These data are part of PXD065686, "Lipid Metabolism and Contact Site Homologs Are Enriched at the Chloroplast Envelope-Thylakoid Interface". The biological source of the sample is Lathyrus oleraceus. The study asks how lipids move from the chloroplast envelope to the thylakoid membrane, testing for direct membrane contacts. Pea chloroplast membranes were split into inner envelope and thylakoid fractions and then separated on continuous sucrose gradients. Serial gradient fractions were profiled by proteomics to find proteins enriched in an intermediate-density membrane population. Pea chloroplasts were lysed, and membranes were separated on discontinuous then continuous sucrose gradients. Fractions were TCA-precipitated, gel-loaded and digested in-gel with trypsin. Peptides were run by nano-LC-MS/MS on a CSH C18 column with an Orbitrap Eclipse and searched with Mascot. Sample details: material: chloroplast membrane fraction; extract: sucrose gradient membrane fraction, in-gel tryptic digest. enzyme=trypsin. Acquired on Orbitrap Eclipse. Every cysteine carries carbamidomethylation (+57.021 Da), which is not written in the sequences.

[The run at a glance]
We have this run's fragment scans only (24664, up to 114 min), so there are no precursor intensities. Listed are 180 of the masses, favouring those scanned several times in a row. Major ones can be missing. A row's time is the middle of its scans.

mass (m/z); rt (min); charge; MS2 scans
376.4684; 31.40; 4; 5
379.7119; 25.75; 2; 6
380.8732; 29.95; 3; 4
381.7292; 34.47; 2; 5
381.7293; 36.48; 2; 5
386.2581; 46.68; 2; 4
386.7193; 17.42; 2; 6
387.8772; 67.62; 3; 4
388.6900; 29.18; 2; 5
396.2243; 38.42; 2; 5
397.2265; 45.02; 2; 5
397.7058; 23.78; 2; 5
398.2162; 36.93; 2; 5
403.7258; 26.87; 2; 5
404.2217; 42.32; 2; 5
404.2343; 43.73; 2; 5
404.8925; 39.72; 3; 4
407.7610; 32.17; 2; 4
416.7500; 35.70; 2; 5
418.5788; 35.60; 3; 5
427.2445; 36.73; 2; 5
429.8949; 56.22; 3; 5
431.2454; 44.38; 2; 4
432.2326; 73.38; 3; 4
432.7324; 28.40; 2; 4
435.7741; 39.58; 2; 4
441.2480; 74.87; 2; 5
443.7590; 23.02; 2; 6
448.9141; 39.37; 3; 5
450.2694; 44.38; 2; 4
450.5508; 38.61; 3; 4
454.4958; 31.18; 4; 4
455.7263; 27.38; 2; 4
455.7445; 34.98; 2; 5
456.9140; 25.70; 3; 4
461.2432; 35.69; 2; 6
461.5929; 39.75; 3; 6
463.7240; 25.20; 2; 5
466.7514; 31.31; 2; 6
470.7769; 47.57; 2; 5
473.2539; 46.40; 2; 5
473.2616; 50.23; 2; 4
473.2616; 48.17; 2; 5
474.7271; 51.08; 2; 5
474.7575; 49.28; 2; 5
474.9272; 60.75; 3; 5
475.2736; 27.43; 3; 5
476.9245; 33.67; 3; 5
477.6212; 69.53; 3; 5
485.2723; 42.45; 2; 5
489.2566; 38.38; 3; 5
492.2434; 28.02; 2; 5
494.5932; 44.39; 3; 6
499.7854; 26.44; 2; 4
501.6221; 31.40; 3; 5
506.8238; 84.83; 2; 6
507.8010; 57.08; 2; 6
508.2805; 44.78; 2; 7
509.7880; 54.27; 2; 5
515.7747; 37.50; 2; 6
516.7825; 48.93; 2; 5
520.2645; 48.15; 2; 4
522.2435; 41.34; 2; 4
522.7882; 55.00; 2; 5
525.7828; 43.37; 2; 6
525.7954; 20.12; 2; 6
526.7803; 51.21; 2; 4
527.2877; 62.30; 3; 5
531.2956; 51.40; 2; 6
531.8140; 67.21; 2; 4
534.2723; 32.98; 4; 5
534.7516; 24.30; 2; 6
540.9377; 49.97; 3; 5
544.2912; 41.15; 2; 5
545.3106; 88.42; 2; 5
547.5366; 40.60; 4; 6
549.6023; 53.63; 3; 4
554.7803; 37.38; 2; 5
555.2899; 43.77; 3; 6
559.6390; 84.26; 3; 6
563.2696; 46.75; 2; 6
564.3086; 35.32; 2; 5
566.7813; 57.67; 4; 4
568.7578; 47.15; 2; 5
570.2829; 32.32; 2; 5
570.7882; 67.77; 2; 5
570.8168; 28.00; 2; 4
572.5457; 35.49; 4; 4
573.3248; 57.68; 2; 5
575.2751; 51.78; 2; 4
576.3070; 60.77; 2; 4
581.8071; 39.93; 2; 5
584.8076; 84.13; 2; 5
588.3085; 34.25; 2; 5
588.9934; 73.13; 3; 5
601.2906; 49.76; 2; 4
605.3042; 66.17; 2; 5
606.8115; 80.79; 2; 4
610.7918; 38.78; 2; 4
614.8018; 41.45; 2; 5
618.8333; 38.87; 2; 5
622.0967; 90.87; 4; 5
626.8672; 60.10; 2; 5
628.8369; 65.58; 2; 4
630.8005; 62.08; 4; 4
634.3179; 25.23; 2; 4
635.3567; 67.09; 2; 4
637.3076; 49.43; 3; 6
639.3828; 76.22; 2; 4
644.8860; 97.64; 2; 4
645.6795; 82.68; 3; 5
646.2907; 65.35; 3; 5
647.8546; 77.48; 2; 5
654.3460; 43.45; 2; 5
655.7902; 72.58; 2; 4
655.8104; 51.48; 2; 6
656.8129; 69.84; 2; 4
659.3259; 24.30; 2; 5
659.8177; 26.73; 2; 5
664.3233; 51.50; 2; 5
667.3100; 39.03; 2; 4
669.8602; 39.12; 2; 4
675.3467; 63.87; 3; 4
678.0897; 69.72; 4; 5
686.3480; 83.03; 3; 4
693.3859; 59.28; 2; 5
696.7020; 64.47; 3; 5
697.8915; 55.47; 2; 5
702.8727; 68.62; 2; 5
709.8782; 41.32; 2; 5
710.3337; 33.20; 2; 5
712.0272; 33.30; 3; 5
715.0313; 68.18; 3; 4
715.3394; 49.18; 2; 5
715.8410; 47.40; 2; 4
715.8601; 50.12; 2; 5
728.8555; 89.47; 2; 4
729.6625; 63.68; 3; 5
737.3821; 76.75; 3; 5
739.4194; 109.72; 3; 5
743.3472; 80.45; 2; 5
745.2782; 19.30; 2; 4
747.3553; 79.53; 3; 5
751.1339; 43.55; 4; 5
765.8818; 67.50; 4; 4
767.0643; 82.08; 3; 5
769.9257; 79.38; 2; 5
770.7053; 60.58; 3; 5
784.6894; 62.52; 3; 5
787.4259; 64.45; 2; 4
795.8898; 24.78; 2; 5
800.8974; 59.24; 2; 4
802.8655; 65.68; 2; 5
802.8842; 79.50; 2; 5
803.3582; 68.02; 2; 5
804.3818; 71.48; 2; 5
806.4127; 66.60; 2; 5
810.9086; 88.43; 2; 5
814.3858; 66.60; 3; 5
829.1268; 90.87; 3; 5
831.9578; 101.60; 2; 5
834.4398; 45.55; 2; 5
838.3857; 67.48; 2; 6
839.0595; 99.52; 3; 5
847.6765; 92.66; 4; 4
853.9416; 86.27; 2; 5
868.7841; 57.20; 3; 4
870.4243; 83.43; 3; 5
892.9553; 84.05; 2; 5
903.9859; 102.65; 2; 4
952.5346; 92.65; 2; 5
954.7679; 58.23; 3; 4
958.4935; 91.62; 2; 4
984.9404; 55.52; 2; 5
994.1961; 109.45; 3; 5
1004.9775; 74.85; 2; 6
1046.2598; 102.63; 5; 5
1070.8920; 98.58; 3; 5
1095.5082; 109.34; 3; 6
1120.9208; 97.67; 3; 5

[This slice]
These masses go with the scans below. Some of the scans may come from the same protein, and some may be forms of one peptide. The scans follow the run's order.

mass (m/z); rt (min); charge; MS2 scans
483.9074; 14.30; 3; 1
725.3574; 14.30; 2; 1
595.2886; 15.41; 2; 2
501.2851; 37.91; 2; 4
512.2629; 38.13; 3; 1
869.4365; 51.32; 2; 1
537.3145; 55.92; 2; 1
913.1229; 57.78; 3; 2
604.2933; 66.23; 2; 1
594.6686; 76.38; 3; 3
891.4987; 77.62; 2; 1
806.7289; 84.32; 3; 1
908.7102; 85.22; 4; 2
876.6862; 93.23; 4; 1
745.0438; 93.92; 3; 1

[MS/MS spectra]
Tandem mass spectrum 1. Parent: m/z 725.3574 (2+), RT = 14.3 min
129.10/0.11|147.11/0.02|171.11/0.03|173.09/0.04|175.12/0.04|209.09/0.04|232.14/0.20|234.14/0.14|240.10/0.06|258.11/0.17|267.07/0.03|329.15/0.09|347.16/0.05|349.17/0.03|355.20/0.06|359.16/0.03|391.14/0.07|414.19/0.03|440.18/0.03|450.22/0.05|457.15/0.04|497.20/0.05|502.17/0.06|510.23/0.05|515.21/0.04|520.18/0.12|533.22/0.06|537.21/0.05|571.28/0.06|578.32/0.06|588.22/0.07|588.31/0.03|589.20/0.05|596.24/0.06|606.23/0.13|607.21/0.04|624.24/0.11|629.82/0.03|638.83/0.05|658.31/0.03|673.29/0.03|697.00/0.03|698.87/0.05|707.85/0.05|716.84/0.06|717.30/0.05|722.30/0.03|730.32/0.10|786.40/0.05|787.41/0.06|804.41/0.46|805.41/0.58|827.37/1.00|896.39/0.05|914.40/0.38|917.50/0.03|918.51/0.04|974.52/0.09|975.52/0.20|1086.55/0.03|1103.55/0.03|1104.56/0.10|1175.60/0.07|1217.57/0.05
ID: SSTAEGIPEKTDSK
Estimated confidence: secure
From: Protein TIC 62, chloroplastic (TIC62, Q8SKU2)
Matched peaks:
129.10/0.11 y1-H2O+|147.11/0.02 y1+|171.11/0.03 ?|173.09/0.04 ?|175.12/0.04 ?|209.09/0.04 ?|232.14/0.20 ?|234.14/0.14 y2+|240.10/0.06 ?|258.11/0.17 b3-H2O+|267.07/0.03 ?|329.15/0.09 b4-H2O+|347.16/0.05 b4+|349.17/0.03 y3+|355.20/0.06 int PEK|359.16/0.03 int TAEG|391.14/0.07 ?|414.19/0.03 ?|440.18/0.03 ?|450.22/0.05 y4+|457.15/0.04 ?|497.20/0.05 ?|502.17/0.06 ?|510.23/0.05 ?|515.21/0.04 b6-H2O+|520.18/0.12 ?|533.22/0.06 b6+|537.21/0.05 ?|571.28/0.06 int PEKTD|578.32/0.06 y5+|588.22/0.07 ?|588.31/0.03 ?|589.20/0.05 ?|596.24/0.06 ?|606.23/0.13 ?|607.21/0.04 ?|624.24/0.11 ?|629.82/0.03 y12-NH3++|638.83/0.05 ?|658.31/0.03 int PEKTDS|673.29/0.03 ?|697.00/0.03 ?|698.87/0.05 ?|707.85/0.05 ?|716.84/0.06 precursor-NH3++|717.30/0.05 ?|722.30/0.03 ?|730.32/0.10 ?|786.40/0.05 y7-H2O+|787.41/0.06 ?|804.41/0.46 y7+|805.41/0.58 ?|827.37/1.00 ?|896.39/0.05 ?|914.40/0.38 ?|917.50/0.03 y8+|918.51/0.04 ?|974.52/0.09 y9+|975.52/0.20 ?|1086.55/0.03 y10-NH3+|1103.55/0.03 y10+|1104.56/0.10 ?|1175.60/0.07 ?|1217.57/0.05 ?

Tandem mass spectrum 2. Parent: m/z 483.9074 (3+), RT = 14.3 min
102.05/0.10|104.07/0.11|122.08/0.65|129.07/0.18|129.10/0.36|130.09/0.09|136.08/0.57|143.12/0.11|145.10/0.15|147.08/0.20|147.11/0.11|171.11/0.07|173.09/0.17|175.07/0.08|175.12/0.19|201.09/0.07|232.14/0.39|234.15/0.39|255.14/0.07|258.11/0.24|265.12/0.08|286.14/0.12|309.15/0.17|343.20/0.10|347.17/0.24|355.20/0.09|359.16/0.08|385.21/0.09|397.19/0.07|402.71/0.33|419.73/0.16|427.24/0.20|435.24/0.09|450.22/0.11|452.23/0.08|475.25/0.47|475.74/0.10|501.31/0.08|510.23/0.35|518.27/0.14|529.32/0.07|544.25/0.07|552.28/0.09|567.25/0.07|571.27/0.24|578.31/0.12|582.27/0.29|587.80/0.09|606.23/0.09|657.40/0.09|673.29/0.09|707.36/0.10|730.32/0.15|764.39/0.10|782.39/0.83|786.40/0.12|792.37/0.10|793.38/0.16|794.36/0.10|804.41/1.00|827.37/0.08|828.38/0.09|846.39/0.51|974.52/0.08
Same neutral mass as scan 1, at another charge and at about the same time. The peaks in common include scan 1's y1+, y2+, y4+, y5+, y7+ and y9+.
ID: SSTAEGIPEKTDSK
Estimated confidence: secure
From: Protein TIC 62, chloroplastic (TIC62, Q8SKU2)
Matched peaks:
102.05/0.10 imm(E)|104.07/0.11 ?|122.08/0.65 ?|129.07/0.18 ?|129.10/0.36 y1-H2O+|130.09/0.09 y1-NH3+|136.08/0.57 ?|143.12/0.11 ?|145.10/0.15 ?|147.08/0.20 a2+|147.11/0.11 y1+|171.11/0.07 ?|173.09/0.17 ?|175.07/0.08 b2+|175.12/0.19 ?|201.09/0.07 ?|232.14/0.39 ?|234.15/0.39 y2+|255.14/0.07 ?|258.11/0.24 b3-H2O+|265.12/0.08 ?|286.14/0.12 ?|309.15/0.17 ?|343.20/0.10 ?|347.17/0.24 ?|355.20/0.09 int PEK|359.16/0.08 int TAEG|385.21/0.09 ?|397.19/0.07 ?|402.71/0.33 y7++|419.73/0.16 ?|427.24/0.20 ?|435.24/0.09 ?|450.22/0.11 y4+|452.23/0.08 ?|475.25/0.47 ?|475.74/0.10 ?|501.31/0.08 ?|510.23/0.35 ?|518.27/0.14 ?|529.32/0.07 ?|544.25/0.07 ?|552.28/0.09 y10++|567.25/0.07 ?|571.27/0.24 int PEKTD|578.31/0.12 y5+|582.27/0.29 ?|587.80/0.09 y11++|606.23/0.09 ?|657.40/0.09 ?|673.29/0.09 ?|707.36/0.10 y6+|730.32/0.15 ?|764.39/0.10 ?|782.39/0.83 ?|786.40/0.12 y7-H2O+|792.37/0.10 ?|793.38/0.16 ?|794.36/0.10 ?|804.41/1.00 y7+|827.37/0.08 ?|828.38/0.09 ?|846.39/0.51 ?|974.52/0.08 y9+

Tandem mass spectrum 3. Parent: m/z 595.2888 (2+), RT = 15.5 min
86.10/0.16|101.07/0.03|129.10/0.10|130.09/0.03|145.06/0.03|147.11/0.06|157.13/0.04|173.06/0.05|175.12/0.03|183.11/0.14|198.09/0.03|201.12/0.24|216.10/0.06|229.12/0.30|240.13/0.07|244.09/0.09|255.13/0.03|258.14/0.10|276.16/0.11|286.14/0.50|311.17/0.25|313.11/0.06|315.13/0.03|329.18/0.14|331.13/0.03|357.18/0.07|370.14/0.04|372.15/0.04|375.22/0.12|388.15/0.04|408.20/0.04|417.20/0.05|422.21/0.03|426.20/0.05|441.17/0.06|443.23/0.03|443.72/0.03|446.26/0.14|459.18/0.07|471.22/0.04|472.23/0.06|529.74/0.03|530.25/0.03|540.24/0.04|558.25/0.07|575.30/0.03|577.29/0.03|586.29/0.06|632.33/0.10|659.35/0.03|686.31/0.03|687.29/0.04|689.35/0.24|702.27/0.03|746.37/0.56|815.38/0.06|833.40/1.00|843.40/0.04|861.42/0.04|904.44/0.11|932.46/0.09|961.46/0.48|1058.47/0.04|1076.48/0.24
ID: LDGASGGGEAVEK
Estimated confidence: secure
From: Protein TIC 62, chloroplastic (TIC62, Q8SKU2)
Matched peaks:
86.10/0.16 imm(L/I)|101.07/0.03 ?|129.10/0.10 y1-H2O+|130.09/0.03 y1-NH3+|145.06/0.03 int SG|147.11/0.06 y1+|157.13/0.04 ?|173.06/0.05 int DG|175.12/0.03 ?|183.11/0.14 ?|198.09/0.03 int GAS-H2O|201.12/0.24 a2+|216.10/0.06 int GAS|229.12/0.30 b2+|240.13/0.07 ?|244.09/0.09 int DGA|255.13/0.03 ?|258.14/0.10 a3+|276.16/0.11 y2+|286.14/0.50 b3+|311.17/0.25 ?|313.11/0.06 ?|315.13/0.03 int GGEA|329.18/0.14 a4+|331.13/0.03 int DGAS|357.18/0.07 b4+|370.14/0.04 ?|372.15/0.04 ?|375.22/0.12 y3+|388.15/0.04 ?|408.20/0.04 y9-H2O++|417.20/0.05 y9++|422.21/0.03 ?|426.20/0.05 b5-H2O+|441.17/0.06 ?|443.23/0.03 ?|443.72/0.03 y10-H2O++|446.26/0.14 y4+|459.18/0.07 ?|471.22/0.04 ?|472.23/0.06 y11-H2O++|529.74/0.03 y12-H2O++|530.25/0.03 a7+|540.24/0.04 b7-H2O+|558.25/0.07 b7+|575.30/0.03 y5+|577.29/0.03 ?|586.29/0.06 ?|632.33/0.10 y6+|659.35/0.03 ?|686.31/0.03 ?|687.29/0.04 ?|689.35/0.24 y7+|702.27/0.03 ?|746.37/0.56 y8+|815.38/0.06 ?|833.40/1.00 y9+|843.40/0.04 ?|861.42/0.04 ?|904.44/0.11 y10+|932.46/0.09 ?|961.46/0.48 y11+|1058.47/0.04 y12-H2O+|1076.48/0.24 y12+

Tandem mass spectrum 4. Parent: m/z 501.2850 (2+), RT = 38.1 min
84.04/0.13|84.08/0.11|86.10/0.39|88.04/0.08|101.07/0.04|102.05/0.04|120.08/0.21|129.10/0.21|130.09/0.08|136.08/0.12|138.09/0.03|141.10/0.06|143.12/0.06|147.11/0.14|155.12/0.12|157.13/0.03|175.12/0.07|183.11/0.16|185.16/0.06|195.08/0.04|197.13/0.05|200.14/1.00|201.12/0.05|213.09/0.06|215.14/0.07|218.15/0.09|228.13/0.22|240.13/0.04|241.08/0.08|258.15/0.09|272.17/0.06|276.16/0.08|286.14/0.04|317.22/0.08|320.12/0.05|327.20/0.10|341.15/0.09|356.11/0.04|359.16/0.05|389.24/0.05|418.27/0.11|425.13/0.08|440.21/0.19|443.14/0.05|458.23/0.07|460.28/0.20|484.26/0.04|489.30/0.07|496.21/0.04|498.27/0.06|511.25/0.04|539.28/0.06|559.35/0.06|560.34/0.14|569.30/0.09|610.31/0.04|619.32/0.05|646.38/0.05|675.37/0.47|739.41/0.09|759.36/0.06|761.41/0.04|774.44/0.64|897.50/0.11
ID: NLVDAATVAK
Estimated confidence: secure
From: Protein TIC 62, chloroplastic (TIC62, Q8SKU2)
Matched peaks:
84.04/0.13 ?|84.08/0.11 imm(K-NH3)|86.10/0.39 imm(L/I)|88.04/0.08 imm(D)|101.07/0.04 ?|102.05/0.04 ?|120.08/0.21 ?|129.10/0.21 y1-H2O+|130.09/0.08 y1-NH3+|136.08/0.12 ?|138.09/0.03 ?|141.10/0.06 ?|143.12/0.06 ?|147.11/0.14 y1+|155.12/0.12 ?|157.13/0.03 ?|175.12/0.07 ?|183.11/0.16 ?|185.16/0.06 ?|195.08/0.04 ?|197.13/0.05 ?|200.14/1.00 a2+|201.12/0.05 y2-NH3+|213.09/0.06 ?|215.14/0.07 ?|218.15/0.09 y2+|228.13/0.22 b2+|240.13/0.04 ?|241.08/0.08 ?|258.15/0.09 ?|272.17/0.06 ?|276.16/0.08 ?|286.14/0.04 int VDA|317.22/0.08 y3+|320.12/0.05 ?|327.20/0.10 b3+|341.15/0.09 ?|356.11/0.04 ?|359.16/0.05 int DAAT|389.24/0.05 ?|418.27/0.11 y4+|425.13/0.08 ?|440.21/0.19 ?|443.14/0.05 ?|458.23/0.07 ?|460.28/0.20 ?|484.26/0.04 ?|489.30/0.07 y5+|496.21/0.04 ?|498.27/0.06 ?|511.25/0.04 ?|539.28/0.06 ?|559.35/0.06 ?|560.34/0.14 y6+|569.30/0.09 ?|610.31/0.04 ?|619.32/0.05 ?|646.38/0.05 ?|675.37/0.47 y7+|739.41/0.09 ?|759.36/0.06 ?|761.41/0.04 ?|774.44/0.64 y8+|897.50/0.11 ?

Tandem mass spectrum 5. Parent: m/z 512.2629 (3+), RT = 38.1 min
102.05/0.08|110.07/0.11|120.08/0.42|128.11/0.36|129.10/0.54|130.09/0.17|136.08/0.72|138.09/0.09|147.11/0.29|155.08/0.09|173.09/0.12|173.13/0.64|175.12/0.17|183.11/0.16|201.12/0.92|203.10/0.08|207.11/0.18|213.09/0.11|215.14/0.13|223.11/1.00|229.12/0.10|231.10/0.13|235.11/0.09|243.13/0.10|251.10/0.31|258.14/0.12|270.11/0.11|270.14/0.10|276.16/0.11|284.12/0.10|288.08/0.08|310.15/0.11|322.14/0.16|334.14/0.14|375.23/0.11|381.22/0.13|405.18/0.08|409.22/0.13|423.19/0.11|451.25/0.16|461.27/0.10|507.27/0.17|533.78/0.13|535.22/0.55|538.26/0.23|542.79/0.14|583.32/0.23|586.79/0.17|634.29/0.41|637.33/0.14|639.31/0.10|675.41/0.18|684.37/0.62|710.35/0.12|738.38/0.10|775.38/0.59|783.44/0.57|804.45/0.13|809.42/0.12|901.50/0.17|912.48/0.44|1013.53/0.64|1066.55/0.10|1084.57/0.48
ID: VTSYATEVTAHVEK
Estimated confidence: secure
From: Uncharacterized protein (KIW84_030667, A0A9D4XT07)
Matched peaks:
102.05/0.08 imm(E)|110.07/0.11 imm(H)|120.08/0.42 ?|128.11/0.36 ?|129.10/0.54 y1-H2O+|130.09/0.17 y1-NH3+|136.08/0.72 imm(Y)|138.09/0.09 ?|147.11/0.29 y1+|155.08/0.09 int AT-H2O|173.09/0.12 int AT|173.13/0.64 a2+|175.12/0.17 ?|183.11/0.16 b2-H2O+|201.12/0.92 b2+|203.10/0.08 int TE-CO|207.11/0.18 int YA-CO|213.09/0.11 int TE-H2O|215.14/0.13 ?|223.11/1.00 int SY-CO|229.12/0.10 int EV|231.10/0.13 int TE|235.11/0.09 int YA|243.13/0.10 ?|251.10/0.31 int SY|258.14/0.12 y2-H2O+|270.11/0.11 ?|270.14/0.10 b3-H2O+|276.16/0.11 ?|284.12/0.10 ?|288.08/0.08 ?|310.15/0.11 ?|322.14/0.16 int SYA|334.14/0.14 ?|375.23/0.11 y3+|381.22/0.13 ?|405.18/0.08 ?|409.22/0.13 int VTAH|423.19/0.11 int TSYA|451.25/0.16 ?|461.27/0.10 ?|507.27/0.17 y9++|533.78/0.13 y10-H2O++|535.22/0.55 ?|538.26/0.23 ?|542.79/0.14 y10++|583.32/0.23 y5+|586.79/0.17 ?|634.29/0.41 ?|637.33/0.14 ?|639.31/0.10 ?|675.41/0.18 ?|684.37/0.62 y6+|710.35/0.12 ?|738.38/0.10 ?|775.38/0.59 ?|783.44/0.57 y7+|804.45/0.13 ?|809.42/0.12 ?|901.50/0.17 ?|912.48/0.44 y8+|1013.53/0.64 y9+|1066.55/0.10 y10-H2O+|1084.57/0.48 y10+

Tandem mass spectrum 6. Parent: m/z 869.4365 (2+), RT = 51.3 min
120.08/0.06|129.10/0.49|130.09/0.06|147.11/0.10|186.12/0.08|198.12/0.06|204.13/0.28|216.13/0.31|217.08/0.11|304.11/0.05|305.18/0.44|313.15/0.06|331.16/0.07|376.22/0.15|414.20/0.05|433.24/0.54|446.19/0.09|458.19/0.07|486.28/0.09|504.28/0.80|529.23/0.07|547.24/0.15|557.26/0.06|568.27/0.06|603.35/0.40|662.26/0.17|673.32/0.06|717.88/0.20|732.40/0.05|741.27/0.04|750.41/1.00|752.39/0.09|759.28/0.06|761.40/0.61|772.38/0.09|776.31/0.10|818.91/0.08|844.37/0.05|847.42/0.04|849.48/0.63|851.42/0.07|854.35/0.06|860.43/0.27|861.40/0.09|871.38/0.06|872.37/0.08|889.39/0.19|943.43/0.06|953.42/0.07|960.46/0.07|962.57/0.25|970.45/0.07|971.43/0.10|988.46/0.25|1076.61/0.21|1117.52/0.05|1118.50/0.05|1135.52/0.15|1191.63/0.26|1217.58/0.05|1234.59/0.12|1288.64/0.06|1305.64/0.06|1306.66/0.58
ID: TDSKDDNLVFVAGATGK
Estimated confidence: secure
From: Protein TIC 62, chloroplastic (TIC62, Q8SKU2)
Matched peaks:
120.08/0.06 imm(F)|129.10/0.49 y1-H2O+|130.09/0.06 y1-NH3+|147.11/0.10 y1+|186.12/0.08 y2-H2O+|198.12/0.06 int SK-H2O|204.13/0.28 y2+|216.13/0.31 int SK|217.08/0.11 b2+|304.11/0.05 b3+|305.18/0.44 y3+|313.15/0.06 int DSK-H2O|331.16/0.07 int DSK|376.22/0.15 y4+|414.20/0.05 b4-H2O+|433.24/0.54 y5+|446.19/0.09 int DSKD|458.19/0.07 int DDNL|486.28/0.09 ?|504.28/0.80 y6+|529.23/0.07 b5-H2O+|547.24/0.15 b5+|557.26/0.06 ?|568.27/0.06 b10++|603.35/0.40 y7+|662.26/0.17 b6+|673.32/0.06 b13-NH3++|717.88/0.20 y14++|732.40/0.05 y8-H2O+|741.27/0.04 ?|750.41/1.00 y8+|752.39/0.09 y15-H2O++|759.28/0.06 b7-NH3+|761.40/0.61 y15++|772.38/0.09 ?|776.31/0.10 b7+|818.91/0.08 y16++|844.37/0.05 ?|847.42/0.04 ?|849.48/0.63 y9+|851.42/0.07 ?|854.35/0.06 ?|860.43/0.27 precursor-H2O++|861.40/0.09 a8+|871.38/0.06 b8-H2O+|872.37/0.08 b8-NH3+|889.39/0.19 b8+|943.43/0.06 ?|953.42/0.07 ?|960.46/0.07 ?|962.57/0.25 y10+|970.45/0.07 b9-H2O+|971.43/0.10 b9-NH3+|988.46/0.25 b9+|1076.61/0.21 y11+|1117.52/0.05 b10-H2O+|1118.50/0.05 b10-NH3+|1135.52/0.15 b10+|1191.63/0.26 y12+|1217.58/0.05 ?|1234.59/0.12 b11+|1288.64/0.06 ?|1305.64/0.06 b12+|1306.66/0.58 y13+

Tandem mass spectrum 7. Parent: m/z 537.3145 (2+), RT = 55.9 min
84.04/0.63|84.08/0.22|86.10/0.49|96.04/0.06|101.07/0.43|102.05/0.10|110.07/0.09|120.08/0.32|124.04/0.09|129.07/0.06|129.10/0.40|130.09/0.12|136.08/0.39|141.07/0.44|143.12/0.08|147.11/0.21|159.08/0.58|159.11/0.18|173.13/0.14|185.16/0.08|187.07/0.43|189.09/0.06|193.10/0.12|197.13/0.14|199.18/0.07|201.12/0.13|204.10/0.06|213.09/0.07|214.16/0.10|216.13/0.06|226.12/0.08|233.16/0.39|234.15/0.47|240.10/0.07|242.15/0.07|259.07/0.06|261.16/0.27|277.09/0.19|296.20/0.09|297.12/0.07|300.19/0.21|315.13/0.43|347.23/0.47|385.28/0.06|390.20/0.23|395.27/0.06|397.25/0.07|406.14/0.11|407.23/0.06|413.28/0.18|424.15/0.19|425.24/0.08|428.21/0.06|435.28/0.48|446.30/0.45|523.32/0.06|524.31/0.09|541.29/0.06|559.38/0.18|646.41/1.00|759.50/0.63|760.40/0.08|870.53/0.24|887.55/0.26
ID: GEQLSIVLSK
Estimated confidence: secure
From: Mg-protoporphyrin IX chelatase (ChlI, G9FRT5)
Matched peaks:
84.04/0.63 imm(E-H2O)|84.08/0.22 imm(K-NH3)|86.10/0.49 imm(L/I)|96.04/0.06 ?|101.07/0.43 imm(Q)|102.05/0.10 imm(E)|110.07/0.09 ?|120.08/0.32 ?|124.04/0.09 ?|129.07/0.06 ?|129.10/0.40 y1-H2O+|130.09/0.12 y1-NH3+|136.08/0.39 ?|141.07/0.44 ?|143.12/0.08 ?|147.11/0.21 y1+|159.08/0.58 a2+|159.11/0.18 ?|173.13/0.14 int LS-CO|185.16/0.08 ?|187.07/0.43 b2+|189.09/0.06 ?|193.10/0.12 ?|197.13/0.14 ?|199.18/0.07 ?|201.12/0.13 int LS|204.10/0.06 ?|213.09/0.07 ?|214.16/0.10 int QL-CO|216.13/0.06 y2-H2O+|226.12/0.08 ?|233.16/0.39 ?|234.15/0.47 y2+|240.10/0.07 ?|242.15/0.07 int QL|259.07/0.06 ?|261.16/0.27 ?|277.09/0.19 ?|296.20/0.09 ?|297.12/0.07 b3-H2O+|300.19/0.21 int SIV|315.13/0.43 b3+|347.23/0.47 y3+|385.28/0.06 ?|390.20/0.23 ?|395.27/0.06 ?|397.25/0.07 ?|406.14/0.11 ?|407.23/0.06 ?|413.28/0.18 int LSIV|424.15/0.19 ?|425.24/0.08 ?|428.21/0.06 b4+|435.28/0.48 y8-H2O++|446.30/0.45 y4+|523.32/0.06 ?|524.31/0.09 ?|541.29/0.06 ?|559.38/0.18 y5+|646.41/1.00 y6+|759.50/0.63 y7+|760.40/0.08 ?|870.53/0.24 y8-NH3+|887.55/0.26 y8+

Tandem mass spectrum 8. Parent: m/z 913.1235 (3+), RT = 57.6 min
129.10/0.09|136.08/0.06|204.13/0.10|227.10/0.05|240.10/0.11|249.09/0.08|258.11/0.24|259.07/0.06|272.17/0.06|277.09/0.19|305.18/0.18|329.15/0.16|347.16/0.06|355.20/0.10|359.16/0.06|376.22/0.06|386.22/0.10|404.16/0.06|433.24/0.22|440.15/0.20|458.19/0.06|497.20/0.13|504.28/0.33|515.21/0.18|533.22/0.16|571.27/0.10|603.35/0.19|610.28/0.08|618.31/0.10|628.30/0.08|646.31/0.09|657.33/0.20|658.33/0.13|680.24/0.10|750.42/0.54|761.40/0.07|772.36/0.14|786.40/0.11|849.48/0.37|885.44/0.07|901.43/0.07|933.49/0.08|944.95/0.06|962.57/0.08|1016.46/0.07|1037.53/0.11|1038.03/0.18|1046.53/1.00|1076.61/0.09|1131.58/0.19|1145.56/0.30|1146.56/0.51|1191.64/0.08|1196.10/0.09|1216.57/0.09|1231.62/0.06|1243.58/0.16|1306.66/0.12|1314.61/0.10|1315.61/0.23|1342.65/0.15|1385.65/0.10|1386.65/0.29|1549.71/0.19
Against scan 6, this peptide measures about 999.49 Da heavier. The peaks in common include scan 6's y7+, y8+, y9+, y10+, y11+, y12+, y13+ and y15++. Moved by the same mass: that scan's b2+ to 1216.57 (b12+ here).
ID: SSTAEGIPEKTDSKDDNLVFVAGATGK
Estimated confidence: secure
From: Protein TIC 62, chloroplastic (TIC62, Q8SKU2)
Matched peaks:
129.10/0.09 y1-H2O+|136.08/0.06 ?|204.13/0.10 y2+|227.10/0.05 int PE|240.10/0.11 ?|249.09/0.08 ?|258.11/0.24 b3-H2O+|259.07/0.06 ?|272.17/0.06 ?|277.09/0.19 ?|305.18/0.18 y3+|329.15/0.16 b4-H2O+|347.16/0.06 b4+|355.20/0.10 int PEK|359.16/0.06 int KDD|376.22/0.06 y4+|386.22/0.10 ?|404.16/0.06 ?|433.24/0.22 y5+|440.15/0.20 ?|458.19/0.06 b5-H2O+|497.20/0.13 ?|504.28/0.33 y6+|515.21/0.18 b6-H2O+|533.22/0.16 b6+|571.27/0.10 int PEKTD|603.35/0.19 y7+|610.28/0.08 ?|618.31/0.10 a7+|628.30/0.08 b7-H2O+|646.31/0.09 b7+|657.33/0.20 ?|658.33/0.13 ?|680.24/0.10 ?|750.42/0.54 y8+|761.40/0.07 y15++|772.36/0.14 ?|786.40/0.11 ?|849.48/0.37 y9+|885.44/0.07 ?|901.43/0.07 ?|933.49/0.08 y18++|944.95/0.06 b18++|962.57/0.08 y10+|1016.46/0.07 ?|1037.53/0.11 y20-H2O++|1038.03/0.18 y20-NH3++|1046.53/1.00 y20++|1076.61/0.09 y11+|1131.58/0.19 y22++|1145.56/0.30 ?|1146.56/0.51 ?|1191.64/0.08 y12+|1196.10/0.09 y23++|1216.57/0.09 b12+|1231.62/0.06 y24++|1243.58/0.16 ?|1306.66/0.12 y13+|1314.61/0.10 ?|1315.61/0.23 ?|1342.65/0.15 ?|1385.65/0.10 ?|1386.65/0.29 ?|1549.71/0.19 ?

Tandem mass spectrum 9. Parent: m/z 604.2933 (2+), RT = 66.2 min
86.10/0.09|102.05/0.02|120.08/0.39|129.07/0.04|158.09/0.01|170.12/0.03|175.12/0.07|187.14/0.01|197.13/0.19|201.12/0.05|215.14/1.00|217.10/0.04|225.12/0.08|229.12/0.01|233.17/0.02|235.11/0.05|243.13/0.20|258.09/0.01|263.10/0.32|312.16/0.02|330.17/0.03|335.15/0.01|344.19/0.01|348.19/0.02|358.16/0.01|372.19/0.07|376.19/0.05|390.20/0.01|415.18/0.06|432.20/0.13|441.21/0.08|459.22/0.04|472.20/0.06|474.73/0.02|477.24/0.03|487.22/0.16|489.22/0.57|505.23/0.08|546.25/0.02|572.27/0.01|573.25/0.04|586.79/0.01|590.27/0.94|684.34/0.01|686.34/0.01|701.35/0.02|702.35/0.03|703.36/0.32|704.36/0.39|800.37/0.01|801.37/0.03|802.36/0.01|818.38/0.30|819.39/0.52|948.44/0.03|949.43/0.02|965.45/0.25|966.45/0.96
ID: EIFDITGPCR
Estimated confidence: secure
From: Protein TIC 62, chloroplastic (TIC62, Q8SKU2)
Matched peaks:
86.10/0.09 imm(L/I)|102.05/0.02 a1+|120.08/0.39 imm(F)|129.07/0.04 ?|158.09/0.01 y1-NH3+|170.12/0.03 ?|175.12/0.07 y1+|187.14/0.01 ?|197.13/0.19 ?|201.12/0.05 int DI-CO|215.14/1.00 a2+|217.10/0.04 ?|225.12/0.08 b2-H2O+|229.12/0.01 int DI|233.17/0.02 ?|235.11/0.05 int FD-CO|243.13/0.20 b2+|258.09/0.01 int PC|263.10/0.32 int FD|312.16/0.02 ?|330.17/0.03 ?|335.15/0.01 y2+|344.19/0.01 ?|348.19/0.02 ?|358.16/0.01 ?|372.19/0.07 b3-H2O+|376.19/0.05 int IFD|390.20/0.01 b3+|415.18/0.06 y3-NH3+|432.20/0.13 y3+|441.21/0.08 ?|459.22/0.04 ?|472.20/0.06 y4-NH3+|474.73/0.02 ?|477.24/0.03 a4+|487.22/0.16 b4-H2O+|489.22/0.57 y4+|505.23/0.08 b4+|546.25/0.02 ?|572.27/0.01 ?|573.25/0.04 y5-NH3+|586.79/0.01 ?|590.27/0.94 y5+|684.34/0.01 ?|686.34/0.01 ?|701.35/0.02 b6-H2O+|702.35/0.03 ?|703.36/0.32 y6+|704.36/0.39 ?|800.37/0.01 y7-H2O+|801.37/0.03 ?|802.36/0.01 ?|818.38/0.30 y7+|819.39/0.52 ?|948.44/0.03 ?|949.43/0.02 ?|965.45/0.25 y8+|966.45/0.96 ?

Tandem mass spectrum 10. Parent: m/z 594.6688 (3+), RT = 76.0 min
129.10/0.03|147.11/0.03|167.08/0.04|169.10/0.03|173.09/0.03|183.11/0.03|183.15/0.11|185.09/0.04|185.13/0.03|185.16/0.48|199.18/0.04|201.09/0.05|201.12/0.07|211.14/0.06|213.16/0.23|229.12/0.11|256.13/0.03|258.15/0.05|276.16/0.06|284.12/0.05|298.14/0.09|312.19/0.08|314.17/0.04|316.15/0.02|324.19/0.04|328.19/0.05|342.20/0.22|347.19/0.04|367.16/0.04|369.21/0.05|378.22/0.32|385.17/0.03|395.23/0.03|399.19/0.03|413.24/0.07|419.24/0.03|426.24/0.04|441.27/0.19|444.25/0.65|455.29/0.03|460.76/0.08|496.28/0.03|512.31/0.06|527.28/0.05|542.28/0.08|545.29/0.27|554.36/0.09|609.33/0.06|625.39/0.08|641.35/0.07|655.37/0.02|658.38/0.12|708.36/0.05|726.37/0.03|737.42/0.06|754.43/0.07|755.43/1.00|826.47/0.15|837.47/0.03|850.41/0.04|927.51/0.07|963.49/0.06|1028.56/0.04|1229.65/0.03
ID: IVEVIAETTAPLTPAEK
Estimated confidence: secure
From: Protein TIC 62, chloroplastic (TIC62, Q8SKU2)
Matched peaks:
129.10/0.03 y1-H2O+|147.11/0.03 y1+|167.08/0.04 ?|169.10/0.03 int AP|173.09/0.03 int TA|183.11/0.03 ?|183.15/0.11 int PL-CO|185.09/0.04 ?|185.13/0.03 int IA|185.16/0.48 a2+|199.18/0.04 ?|201.09/0.05 int AE|201.12/0.07 int VE-CO|211.14/0.06 int PL|213.16/0.23 b2+|229.12/0.11 int VE|256.13/0.03 ?|258.15/0.05 y2-H2O+|276.16/0.06 y2+|284.12/0.05 ?|298.14/0.09 int PAE|312.19/0.08 int PLT|314.17/0.04 int IAE|316.15/0.02 ?|324.19/0.04 b3-H2O+|328.19/0.05 int VEV|342.20/0.22 b3+|347.19/0.04 y3+|367.16/0.04 ?|369.21/0.05 y7-H2O++|378.22/0.32 y7++|385.17/0.03 ?|395.23/0.03 ?|399.19/0.03 int TPAE|413.24/0.07 int EVIA|419.24/0.03 ?|426.24/0.04 y4-H2O+|441.27/0.19 b4+|444.25/0.65 y4+|455.29/0.03 ?|460.76/0.08 ?|496.28/0.03 ?|512.31/0.06 ?|527.28/0.05 y5-H2O+|542.28/0.08 ?|545.29/0.27 y5+|554.36/0.09 b5+|609.33/0.06 int PLTPAE|625.39/0.08 b6+|641.35/0.07 y6-NH3+|655.37/0.02 ?|658.38/0.12 y6+|708.36/0.05 ?|726.37/0.03 ?|737.42/0.06 y7-H2O+|754.43/0.07 b7+|755.43/1.00 y7+|826.47/0.15 y8+|837.47/0.03 b8-H2O+|850.41/0.04 ?|927.51/0.07 y9+|963.49/0.06 ?|1028.56/0.04 y10+|1229.65/0.03 ?

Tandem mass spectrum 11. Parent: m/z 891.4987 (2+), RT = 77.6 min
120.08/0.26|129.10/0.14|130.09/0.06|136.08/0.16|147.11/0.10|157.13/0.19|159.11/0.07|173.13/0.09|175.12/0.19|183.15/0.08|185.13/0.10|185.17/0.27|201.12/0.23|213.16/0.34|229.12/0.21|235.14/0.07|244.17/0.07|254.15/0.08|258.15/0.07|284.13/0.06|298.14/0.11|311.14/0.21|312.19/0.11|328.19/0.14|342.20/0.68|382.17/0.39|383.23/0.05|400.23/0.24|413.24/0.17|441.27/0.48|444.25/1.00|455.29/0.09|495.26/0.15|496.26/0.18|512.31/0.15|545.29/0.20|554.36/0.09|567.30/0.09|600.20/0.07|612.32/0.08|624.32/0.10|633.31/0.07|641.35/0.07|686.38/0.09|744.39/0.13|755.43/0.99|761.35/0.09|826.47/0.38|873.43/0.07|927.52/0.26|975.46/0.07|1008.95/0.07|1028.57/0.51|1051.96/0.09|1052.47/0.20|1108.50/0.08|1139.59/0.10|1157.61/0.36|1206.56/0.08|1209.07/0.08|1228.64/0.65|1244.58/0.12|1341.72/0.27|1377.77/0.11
The same neutral mass as scan 10, in a different charge state, but 2 min later. The peaks in common include that scan's b5+, y1+, y4+, y5+, y7+, y8+, y9+ and y10+.
ID: IVEVIAETTAPLTPAEK
Estimated confidence: secure
From: Protein TIC 62, chloroplastic (TIC62, Q8SKU2)
Matched peaks:
120.08/0.26 ?|129.10/0.14 y1-H2O+|130.09/0.06 y1-NH3+|136.08/0.16 ?|147.11/0.10 y1+|157.13/0.19 int IA-CO|159.11/0.07 ?|173.13/0.09 ?|175.12/0.19 ?|183.15/0.08 ?|185.13/0.10 int IA|185.17/0.27 a2+|201.12/0.23 int VE-CO|213.16/0.34 b2+|229.12/0.21 int VE|235.14/0.07 ?|244.17/0.07 ?|254.15/0.08 ?|258.15/0.07 y2-H2O+|284.13/0.06 ?|298.14/0.11 int PAE|311.14/0.21 ?|312.19/0.11 int PLT|328.19/0.14 int VEV|342.20/0.68 b3+|382.17/0.39 ?|383.23/0.05 ?|400.23/0.24 ?|413.24/0.17 int EVIA|441.27/0.48 b4+|444.25/1.00 y4+|455.29/0.09 ?|495.26/0.15 ?|496.26/0.18 ?|512.31/0.15 ?|545.29/0.20 y5+|554.36/0.09 b5+|567.30/0.09 ?|600.20/0.07 ?|612.32/0.08 ?|624.32/0.10 ?|633.31/0.07 ?|641.35/0.07 y6-NH3+|686.38/0.09 ?|744.39/0.13 ?|755.43/0.99 y7+|761.35/0.09 ?|826.47/0.38 y8+|873.43/0.07 ?|927.52/0.26 y9+|975.46/0.07 ?|1008.95/0.07 ?|1028.57/0.51 y10+|1051.96/0.09 ?|1052.47/0.20 ?|1108.50/0.08 ?|1139.59/0.10 y11-H2O+|1157.61/0.36 y11+|1206.56/0.08 ?|1209.07/0.08 ?|1228.64/0.65 y12+|1244.58/0.12 ?|1341.72/0.27 y13+|1377.77/0.11 ?

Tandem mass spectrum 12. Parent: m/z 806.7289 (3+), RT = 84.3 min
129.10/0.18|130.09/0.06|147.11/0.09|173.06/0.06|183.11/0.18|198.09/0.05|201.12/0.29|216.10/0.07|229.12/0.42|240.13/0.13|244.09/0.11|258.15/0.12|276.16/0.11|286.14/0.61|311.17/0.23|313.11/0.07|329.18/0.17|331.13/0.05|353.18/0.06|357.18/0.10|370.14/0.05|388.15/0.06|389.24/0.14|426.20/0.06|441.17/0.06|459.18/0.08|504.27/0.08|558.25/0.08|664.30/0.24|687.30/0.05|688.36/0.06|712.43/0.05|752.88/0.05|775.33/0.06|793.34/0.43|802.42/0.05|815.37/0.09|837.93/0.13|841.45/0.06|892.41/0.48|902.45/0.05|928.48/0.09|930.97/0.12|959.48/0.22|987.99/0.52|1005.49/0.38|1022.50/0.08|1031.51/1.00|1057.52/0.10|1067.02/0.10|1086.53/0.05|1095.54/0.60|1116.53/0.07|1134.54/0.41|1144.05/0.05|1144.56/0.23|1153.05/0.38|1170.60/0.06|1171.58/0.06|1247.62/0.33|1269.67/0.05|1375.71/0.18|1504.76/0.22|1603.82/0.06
Compared with scan 3, the neutral mass is about 1228.60 Da heavier. Shared peaks include scan 3's b2+, b3+, b4+, b7+, y1+ and y2+. Moved by the same mass, divided by the ion's charge: that scan's y3+ to 1603.82 (y13+ here), y9++ to 1031.51 (y19++ here).
ID: LDGASGGGEAVEKLEIVECDLEK
Estimated confidence: secure
From: Protein TIC 62, chloroplastic (TIC62, Q8SKU2)
Matched peaks:
129.10/0.18 y1-H2O+|130.09/0.06 y1-NH3+|147.11/0.09 y1+|173.06/0.06 int DG|183.11/0.18 ?|198.09/0.05 int GAS-H2O|201.12/0.29 a2+|216.10/0.07 int GAS|229.12/0.42 b2+|240.13/0.13 ?|244.09/0.11 int DGA|258.15/0.12 a3+|276.16/0.11 y2+|286.14/0.61 b3+|311.17/0.23 ?|313.11/0.07 ?|329.18/0.17 a4+|331.13/0.05 int DGAS|353.18/0.06 ?|357.18/0.10 b4+|370.14/0.05 ?|388.15/0.06 ?|389.24/0.14 y3+|426.20/0.06 b5-H2O+|441.17/0.06 ?|459.18/0.08 ?|504.27/0.08 y4+|558.25/0.08 b7+|664.30/0.24 y5+|687.30/0.05 ?|688.36/0.06 y11++|712.43/0.05 ?|752.88/0.05 y12++|775.33/0.06 y6-H2O+|793.34/0.43 y6+|802.42/0.05 y13++|815.37/0.09 ?|837.93/0.13 y14++|841.45/0.06 ?|892.41/0.48 y7+|902.45/0.05 y15++|928.48/0.09 ?|930.97/0.12 y16++|959.48/0.22 y17++|987.99/0.52 y18++|1005.49/0.38 y8+|1022.50/0.08 y19-H2O++|1031.51/1.00 y19++|1057.52/0.10 ?|1067.02/0.10 y20++|1086.53/0.05 y21-H2O++|1095.54/0.60 y21++|1116.53/0.07 y9-H2O+|1134.54/0.41 y9+|1144.05/0.05 y22-H2O++|1144.56/0.23 ?|1153.05/0.38 y22++|1170.60/0.06 ?|1171.58/0.06 ?|1247.62/0.33 y10+|1269.67/0.05 ?|1375.71/0.18 y11+|1504.76/0.22 y12+|1603.82/0.06 y13+

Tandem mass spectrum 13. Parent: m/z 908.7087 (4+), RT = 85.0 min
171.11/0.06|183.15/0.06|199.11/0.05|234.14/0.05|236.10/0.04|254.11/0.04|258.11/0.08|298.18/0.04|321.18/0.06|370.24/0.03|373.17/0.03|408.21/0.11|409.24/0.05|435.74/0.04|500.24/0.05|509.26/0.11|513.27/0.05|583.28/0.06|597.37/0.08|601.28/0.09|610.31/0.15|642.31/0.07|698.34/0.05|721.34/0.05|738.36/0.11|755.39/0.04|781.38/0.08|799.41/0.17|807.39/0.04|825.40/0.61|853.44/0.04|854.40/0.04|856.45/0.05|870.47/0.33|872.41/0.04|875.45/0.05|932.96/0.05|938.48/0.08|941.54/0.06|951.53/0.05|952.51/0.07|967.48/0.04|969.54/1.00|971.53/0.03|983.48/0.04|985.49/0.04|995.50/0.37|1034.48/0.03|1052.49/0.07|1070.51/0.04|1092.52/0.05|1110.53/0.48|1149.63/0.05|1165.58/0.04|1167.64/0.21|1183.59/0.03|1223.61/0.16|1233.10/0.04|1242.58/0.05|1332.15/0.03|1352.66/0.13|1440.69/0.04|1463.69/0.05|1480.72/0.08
ID: KQINISDAVPTPISSDTPSSIQEIDGISQTTSSSK
Estimated confidence: secure
From: Protein TIC 62, chloroplastic (TIC62, Q8SKU2)
Matched peaks:
171.11/0.06 int AV|183.15/0.06 ?|199.11/0.05 int PT|234.14/0.05 y2+|236.10/0.04 ?|254.11/0.04 ?|258.11/0.08 int QE|298.18/0.04 int VPT|321.18/0.06 y3+|370.24/0.03 b3+|373.17/0.03 int SDAV|408.21/0.11 y4+|409.24/0.05 int PTPI|435.74/0.04 b8++|500.24/0.05 int PISSD|509.26/0.11 y5+|513.27/0.05 int PSSIQ|583.28/0.06 ?|597.37/0.08 b5+|601.28/0.09 int PISSDT|610.31/0.15 y6+|642.31/0.07 int PSSIQE|698.34/0.05 ?|721.34/0.05 y7-NH3+|738.36/0.11 y7+|755.39/0.04 ?|781.38/0.08 ?|799.41/0.17 ?|807.39/0.04 y8-H2O+|825.40/0.61 y8+|853.44/0.04 b8-NH3+|854.40/0.04 ?|856.45/0.05 ?|870.47/0.33 b8+|872.41/0.04 ?|875.45/0.05 b17-H2O++|932.96/0.05 y18++|938.48/0.08 y9+|941.54/0.06 a9+|951.53/0.05 b9-H2O+|952.51/0.07 b9-NH3+|967.48/0.04 ?|969.54/1.00 b9+|971.53/0.03 ?|983.48/0.04 y19++|985.49/0.04 ?|995.50/0.37 y10+|1034.48/0.03 ?|1052.49/0.07 ?|1070.51/0.04 ?|1092.52/0.05 y11-H2O+|1110.53/0.48 y11+|1149.63/0.05 b11-H2O+|1165.58/0.04 ?|1167.64/0.21 b11+|1183.59/0.03 ?|1223.61/0.16 y12+|1233.10/0.04 y24++|1242.58/0.05 ?|1332.15/0.03 y26++|1352.66/0.13 y13+|1440.69/0.04 ?|1463.69/0.05 y14-NH3+|1480.72/0.08 y14+

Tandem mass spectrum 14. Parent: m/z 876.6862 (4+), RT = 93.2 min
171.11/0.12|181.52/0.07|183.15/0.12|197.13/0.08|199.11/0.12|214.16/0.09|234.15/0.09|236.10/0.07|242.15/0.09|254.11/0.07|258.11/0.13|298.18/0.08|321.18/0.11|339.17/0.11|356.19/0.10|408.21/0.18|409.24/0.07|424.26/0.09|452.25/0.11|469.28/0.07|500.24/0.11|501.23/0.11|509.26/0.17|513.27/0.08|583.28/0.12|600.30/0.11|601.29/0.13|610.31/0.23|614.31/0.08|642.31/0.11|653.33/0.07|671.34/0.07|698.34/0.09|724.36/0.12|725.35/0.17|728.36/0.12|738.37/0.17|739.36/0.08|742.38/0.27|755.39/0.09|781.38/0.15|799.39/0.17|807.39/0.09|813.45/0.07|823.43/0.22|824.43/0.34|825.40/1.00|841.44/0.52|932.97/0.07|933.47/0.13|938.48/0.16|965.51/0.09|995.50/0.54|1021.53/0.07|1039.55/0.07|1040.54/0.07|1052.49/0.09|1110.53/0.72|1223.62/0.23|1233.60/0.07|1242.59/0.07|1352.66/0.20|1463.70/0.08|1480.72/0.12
Compared with scan 13, the neutral mass is about 128.09 Da lighter. Recurring here: that scan's y7+, y8+, y10+, y11+, y12+, y13+, y14+ and y18++. Moved by the same mass: scan 13's b3+ to 242.15 (b2+ here), b5+ to 469.28 (b4+ here), b8+ to 742.38 (b7+ here), b9+ to 841.44 (b8+ here), b11+ to 1039.55 (b10+ here).
ID: QINISDAVPTPISSDTPSSIQEIDGISQTTSSSK
Estimated confidence: secure
From: Protein TIC 62, chloroplastic (TIC62, Q8SKU2)
Matched peaks:
171.11/0.12 int AV|181.52/0.07 ?|183.15/0.12 ?|197.13/0.08 int VP|199.11/0.12 int PT|214.16/0.09 a2+|234.15/0.09 y2+|236.10/0.07 ?|242.15/0.09 b2+|254.11/0.07 ?|258.11/0.13 int QE|298.18/0.08 int VPT|321.18/0.11 y3+|339.17/0.11 b3-NH3+|356.19/0.10 b3+|408.21/0.18 y4+|409.24/0.07 int PTPI|424.26/0.09 ?|452.25/0.11 b4-NH3+|469.28/0.07 b4+|500.24/0.11 int PISSD|501.23/0.11 ?|509.26/0.17 y5+|513.27/0.08 int PSSIQ|583.28/0.12 ?|600.30/0.11 ?|601.29/0.13 int PISSDT|610.31/0.23 y6+|614.31/0.08 ?|642.31/0.11 int PSSIQE|653.33/0.07 b6-H2O+|671.34/0.07 b6+|698.34/0.09 ?|724.36/0.12 b7-H2O+|725.35/0.17 b7-NH3+|728.36/0.12 ?|738.37/0.17 y7+|739.36/0.08 ?|742.38/0.27 b7+|755.39/0.09 ?|781.38/0.15 ?|799.39/0.17 ?|807.39/0.09 y8-H2O+|813.45/0.07 a8+|823.43/0.22 b8-H2O+|824.43/0.34 ?|825.40/1.00 y8+|841.44/0.52 b8+|932.97/0.07 y18++|933.47/0.13 y18++ M+1|938.48/0.16 ?|965.51/0.09 ?|995.50/0.54 y10+|1021.53/0.07 b10-H2O+|1039.55/0.07 b10+|1040.54/0.07 b10+ M+1|1052.49/0.09 ?|1110.53/0.72 y11+|1223.62/0.23 y12+|1233.60/0.07 ?|1242.59/0.07 ?|1352.66/0.20 y13+|1463.70/0.08 y14-NH3+|1480.72/0.12 y14+

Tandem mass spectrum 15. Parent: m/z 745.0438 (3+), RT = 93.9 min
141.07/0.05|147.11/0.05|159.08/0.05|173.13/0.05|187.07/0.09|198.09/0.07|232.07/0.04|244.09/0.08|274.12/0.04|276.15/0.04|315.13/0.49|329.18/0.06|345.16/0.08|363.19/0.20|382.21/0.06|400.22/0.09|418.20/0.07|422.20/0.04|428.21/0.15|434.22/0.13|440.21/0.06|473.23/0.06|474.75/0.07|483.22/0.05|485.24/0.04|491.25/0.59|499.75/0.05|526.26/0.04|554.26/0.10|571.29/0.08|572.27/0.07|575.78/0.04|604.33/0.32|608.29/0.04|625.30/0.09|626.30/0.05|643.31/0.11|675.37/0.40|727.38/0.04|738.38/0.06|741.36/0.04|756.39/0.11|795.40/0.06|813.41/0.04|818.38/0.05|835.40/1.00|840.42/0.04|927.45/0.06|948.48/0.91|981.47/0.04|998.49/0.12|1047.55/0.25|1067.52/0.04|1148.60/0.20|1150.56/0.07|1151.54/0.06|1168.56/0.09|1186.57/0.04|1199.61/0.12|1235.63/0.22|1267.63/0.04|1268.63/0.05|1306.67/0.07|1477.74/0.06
ID: ADQIGSALGNASTVICAIGASEK
Estimated confidence: secure
From: Protein TIC 62, chloroplastic (TIC62, Q8SKU2)
Matched peaks:
141.07/0.05 ?|147.11/0.05 y1+|159.08/0.05 a2+|173.13/0.05 ?|187.07/0.09 b2+|198.09/0.07 ?|232.07/0.04 int CA|244.09/0.08 int DQ|274.12/0.04 int IC|276.15/0.04 y2+|315.13/0.49 b3+|329.18/0.06 y7-H2O++|345.16/0.08 int ICA|363.19/0.20 y3+|382.21/0.06 ?|400.22/0.09 a4+|418.20/0.07 y8++|422.20/0.04 ?|428.21/0.15 b4+|434.22/0.13 y4+|440.21/0.06 ?|473.23/0.06 ?|474.75/0.07 y9++|483.22/0.05 ?|485.24/0.04 b5+|491.25/0.59 y5+|499.75/0.05 ?|526.26/0.04 ?|554.26/0.10 b6-H2O+|571.29/0.08 ?|572.27/0.07 b6+|575.78/0.04 ?|604.33/0.32 y6+|608.29/0.04 ?|625.30/0.09 b7-H2O+|626.30/0.05 ?|643.31/0.11 b7+|675.37/0.40 y7+|727.38/0.04 ?|738.38/0.06 b8-H2O+|741.36/0.04 ?|756.39/0.11 b8+|795.40/0.06 b9-H2O+|813.41/0.04 b9+|818.38/0.05 y8-NH3+|835.40/1.00 y8+|840.42/0.04 ?|927.45/0.06 b10+|948.48/0.91 y9+|981.47/0.04 b11-NH3+|998.49/0.12 b11+|1047.55/0.25 y10+|1067.52/0.04 b12-H2O+|1148.60/0.20 y11+|1150.56/0.07 ?|1151.54/0.06 ?|1168.56/0.09 b13-H2O+|1186.57/0.04 b13+|1199.61/0.12 ?|1235.63/0.22 y12+|1267.63/0.04 b14-H2O+|1268.63/0.05 b14-H2O+ M+1|1306.67/0.07 y13+|1477.74/0.06 y15+

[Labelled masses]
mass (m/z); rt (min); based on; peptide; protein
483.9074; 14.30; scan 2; SSTAEGIPEKTDSK; TIC62
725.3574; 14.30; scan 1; SSTAEGIPEKTDSK; TIC62
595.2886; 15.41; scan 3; LDGASGGGEAVEK; TIC62
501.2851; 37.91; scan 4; NLVDAATVAK; TIC62
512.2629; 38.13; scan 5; VTSYATEVTAHVEK; Uncharacterized protein (A0A9D4XT07)
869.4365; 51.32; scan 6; TDSKDDNLVFVAGATGK; TIC62
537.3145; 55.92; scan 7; GEQLSIVLSK; ChlI
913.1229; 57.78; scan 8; SSTAEGIPEKTDSKDDNLVFVAGATGK; TIC62
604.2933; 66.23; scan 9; EIFDITGPCR; TIC62
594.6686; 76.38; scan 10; IVEVIAETTAPLTPAEK; TIC62
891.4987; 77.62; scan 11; IVEVIAETTAPLTPAEK; TIC62
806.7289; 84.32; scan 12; LDGASGGGEAVEKLEIVECDLEK; TIC62
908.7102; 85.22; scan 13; KQINISDAVPTPISSDTPSSIQEIDGISQTTSSSK; TIC62
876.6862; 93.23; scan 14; QINISDAVPTPISSDTPSSIQEIDGISQTTSSSK; TIC62
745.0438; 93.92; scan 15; ADQIGSALGNASTVICAIGASEK; TIC62

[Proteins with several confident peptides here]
- Scans 1, 2, 3, 4, 6, 8, 9, 10, 11, 12, 13, 14 and 15: 11 peptides of Protein TIC 62, chloroplastic (TIC62, Q8SKU2). These scans cover residues 73-99, 137-192, 200-209, 312-328 and 412-446 of its 534 residues.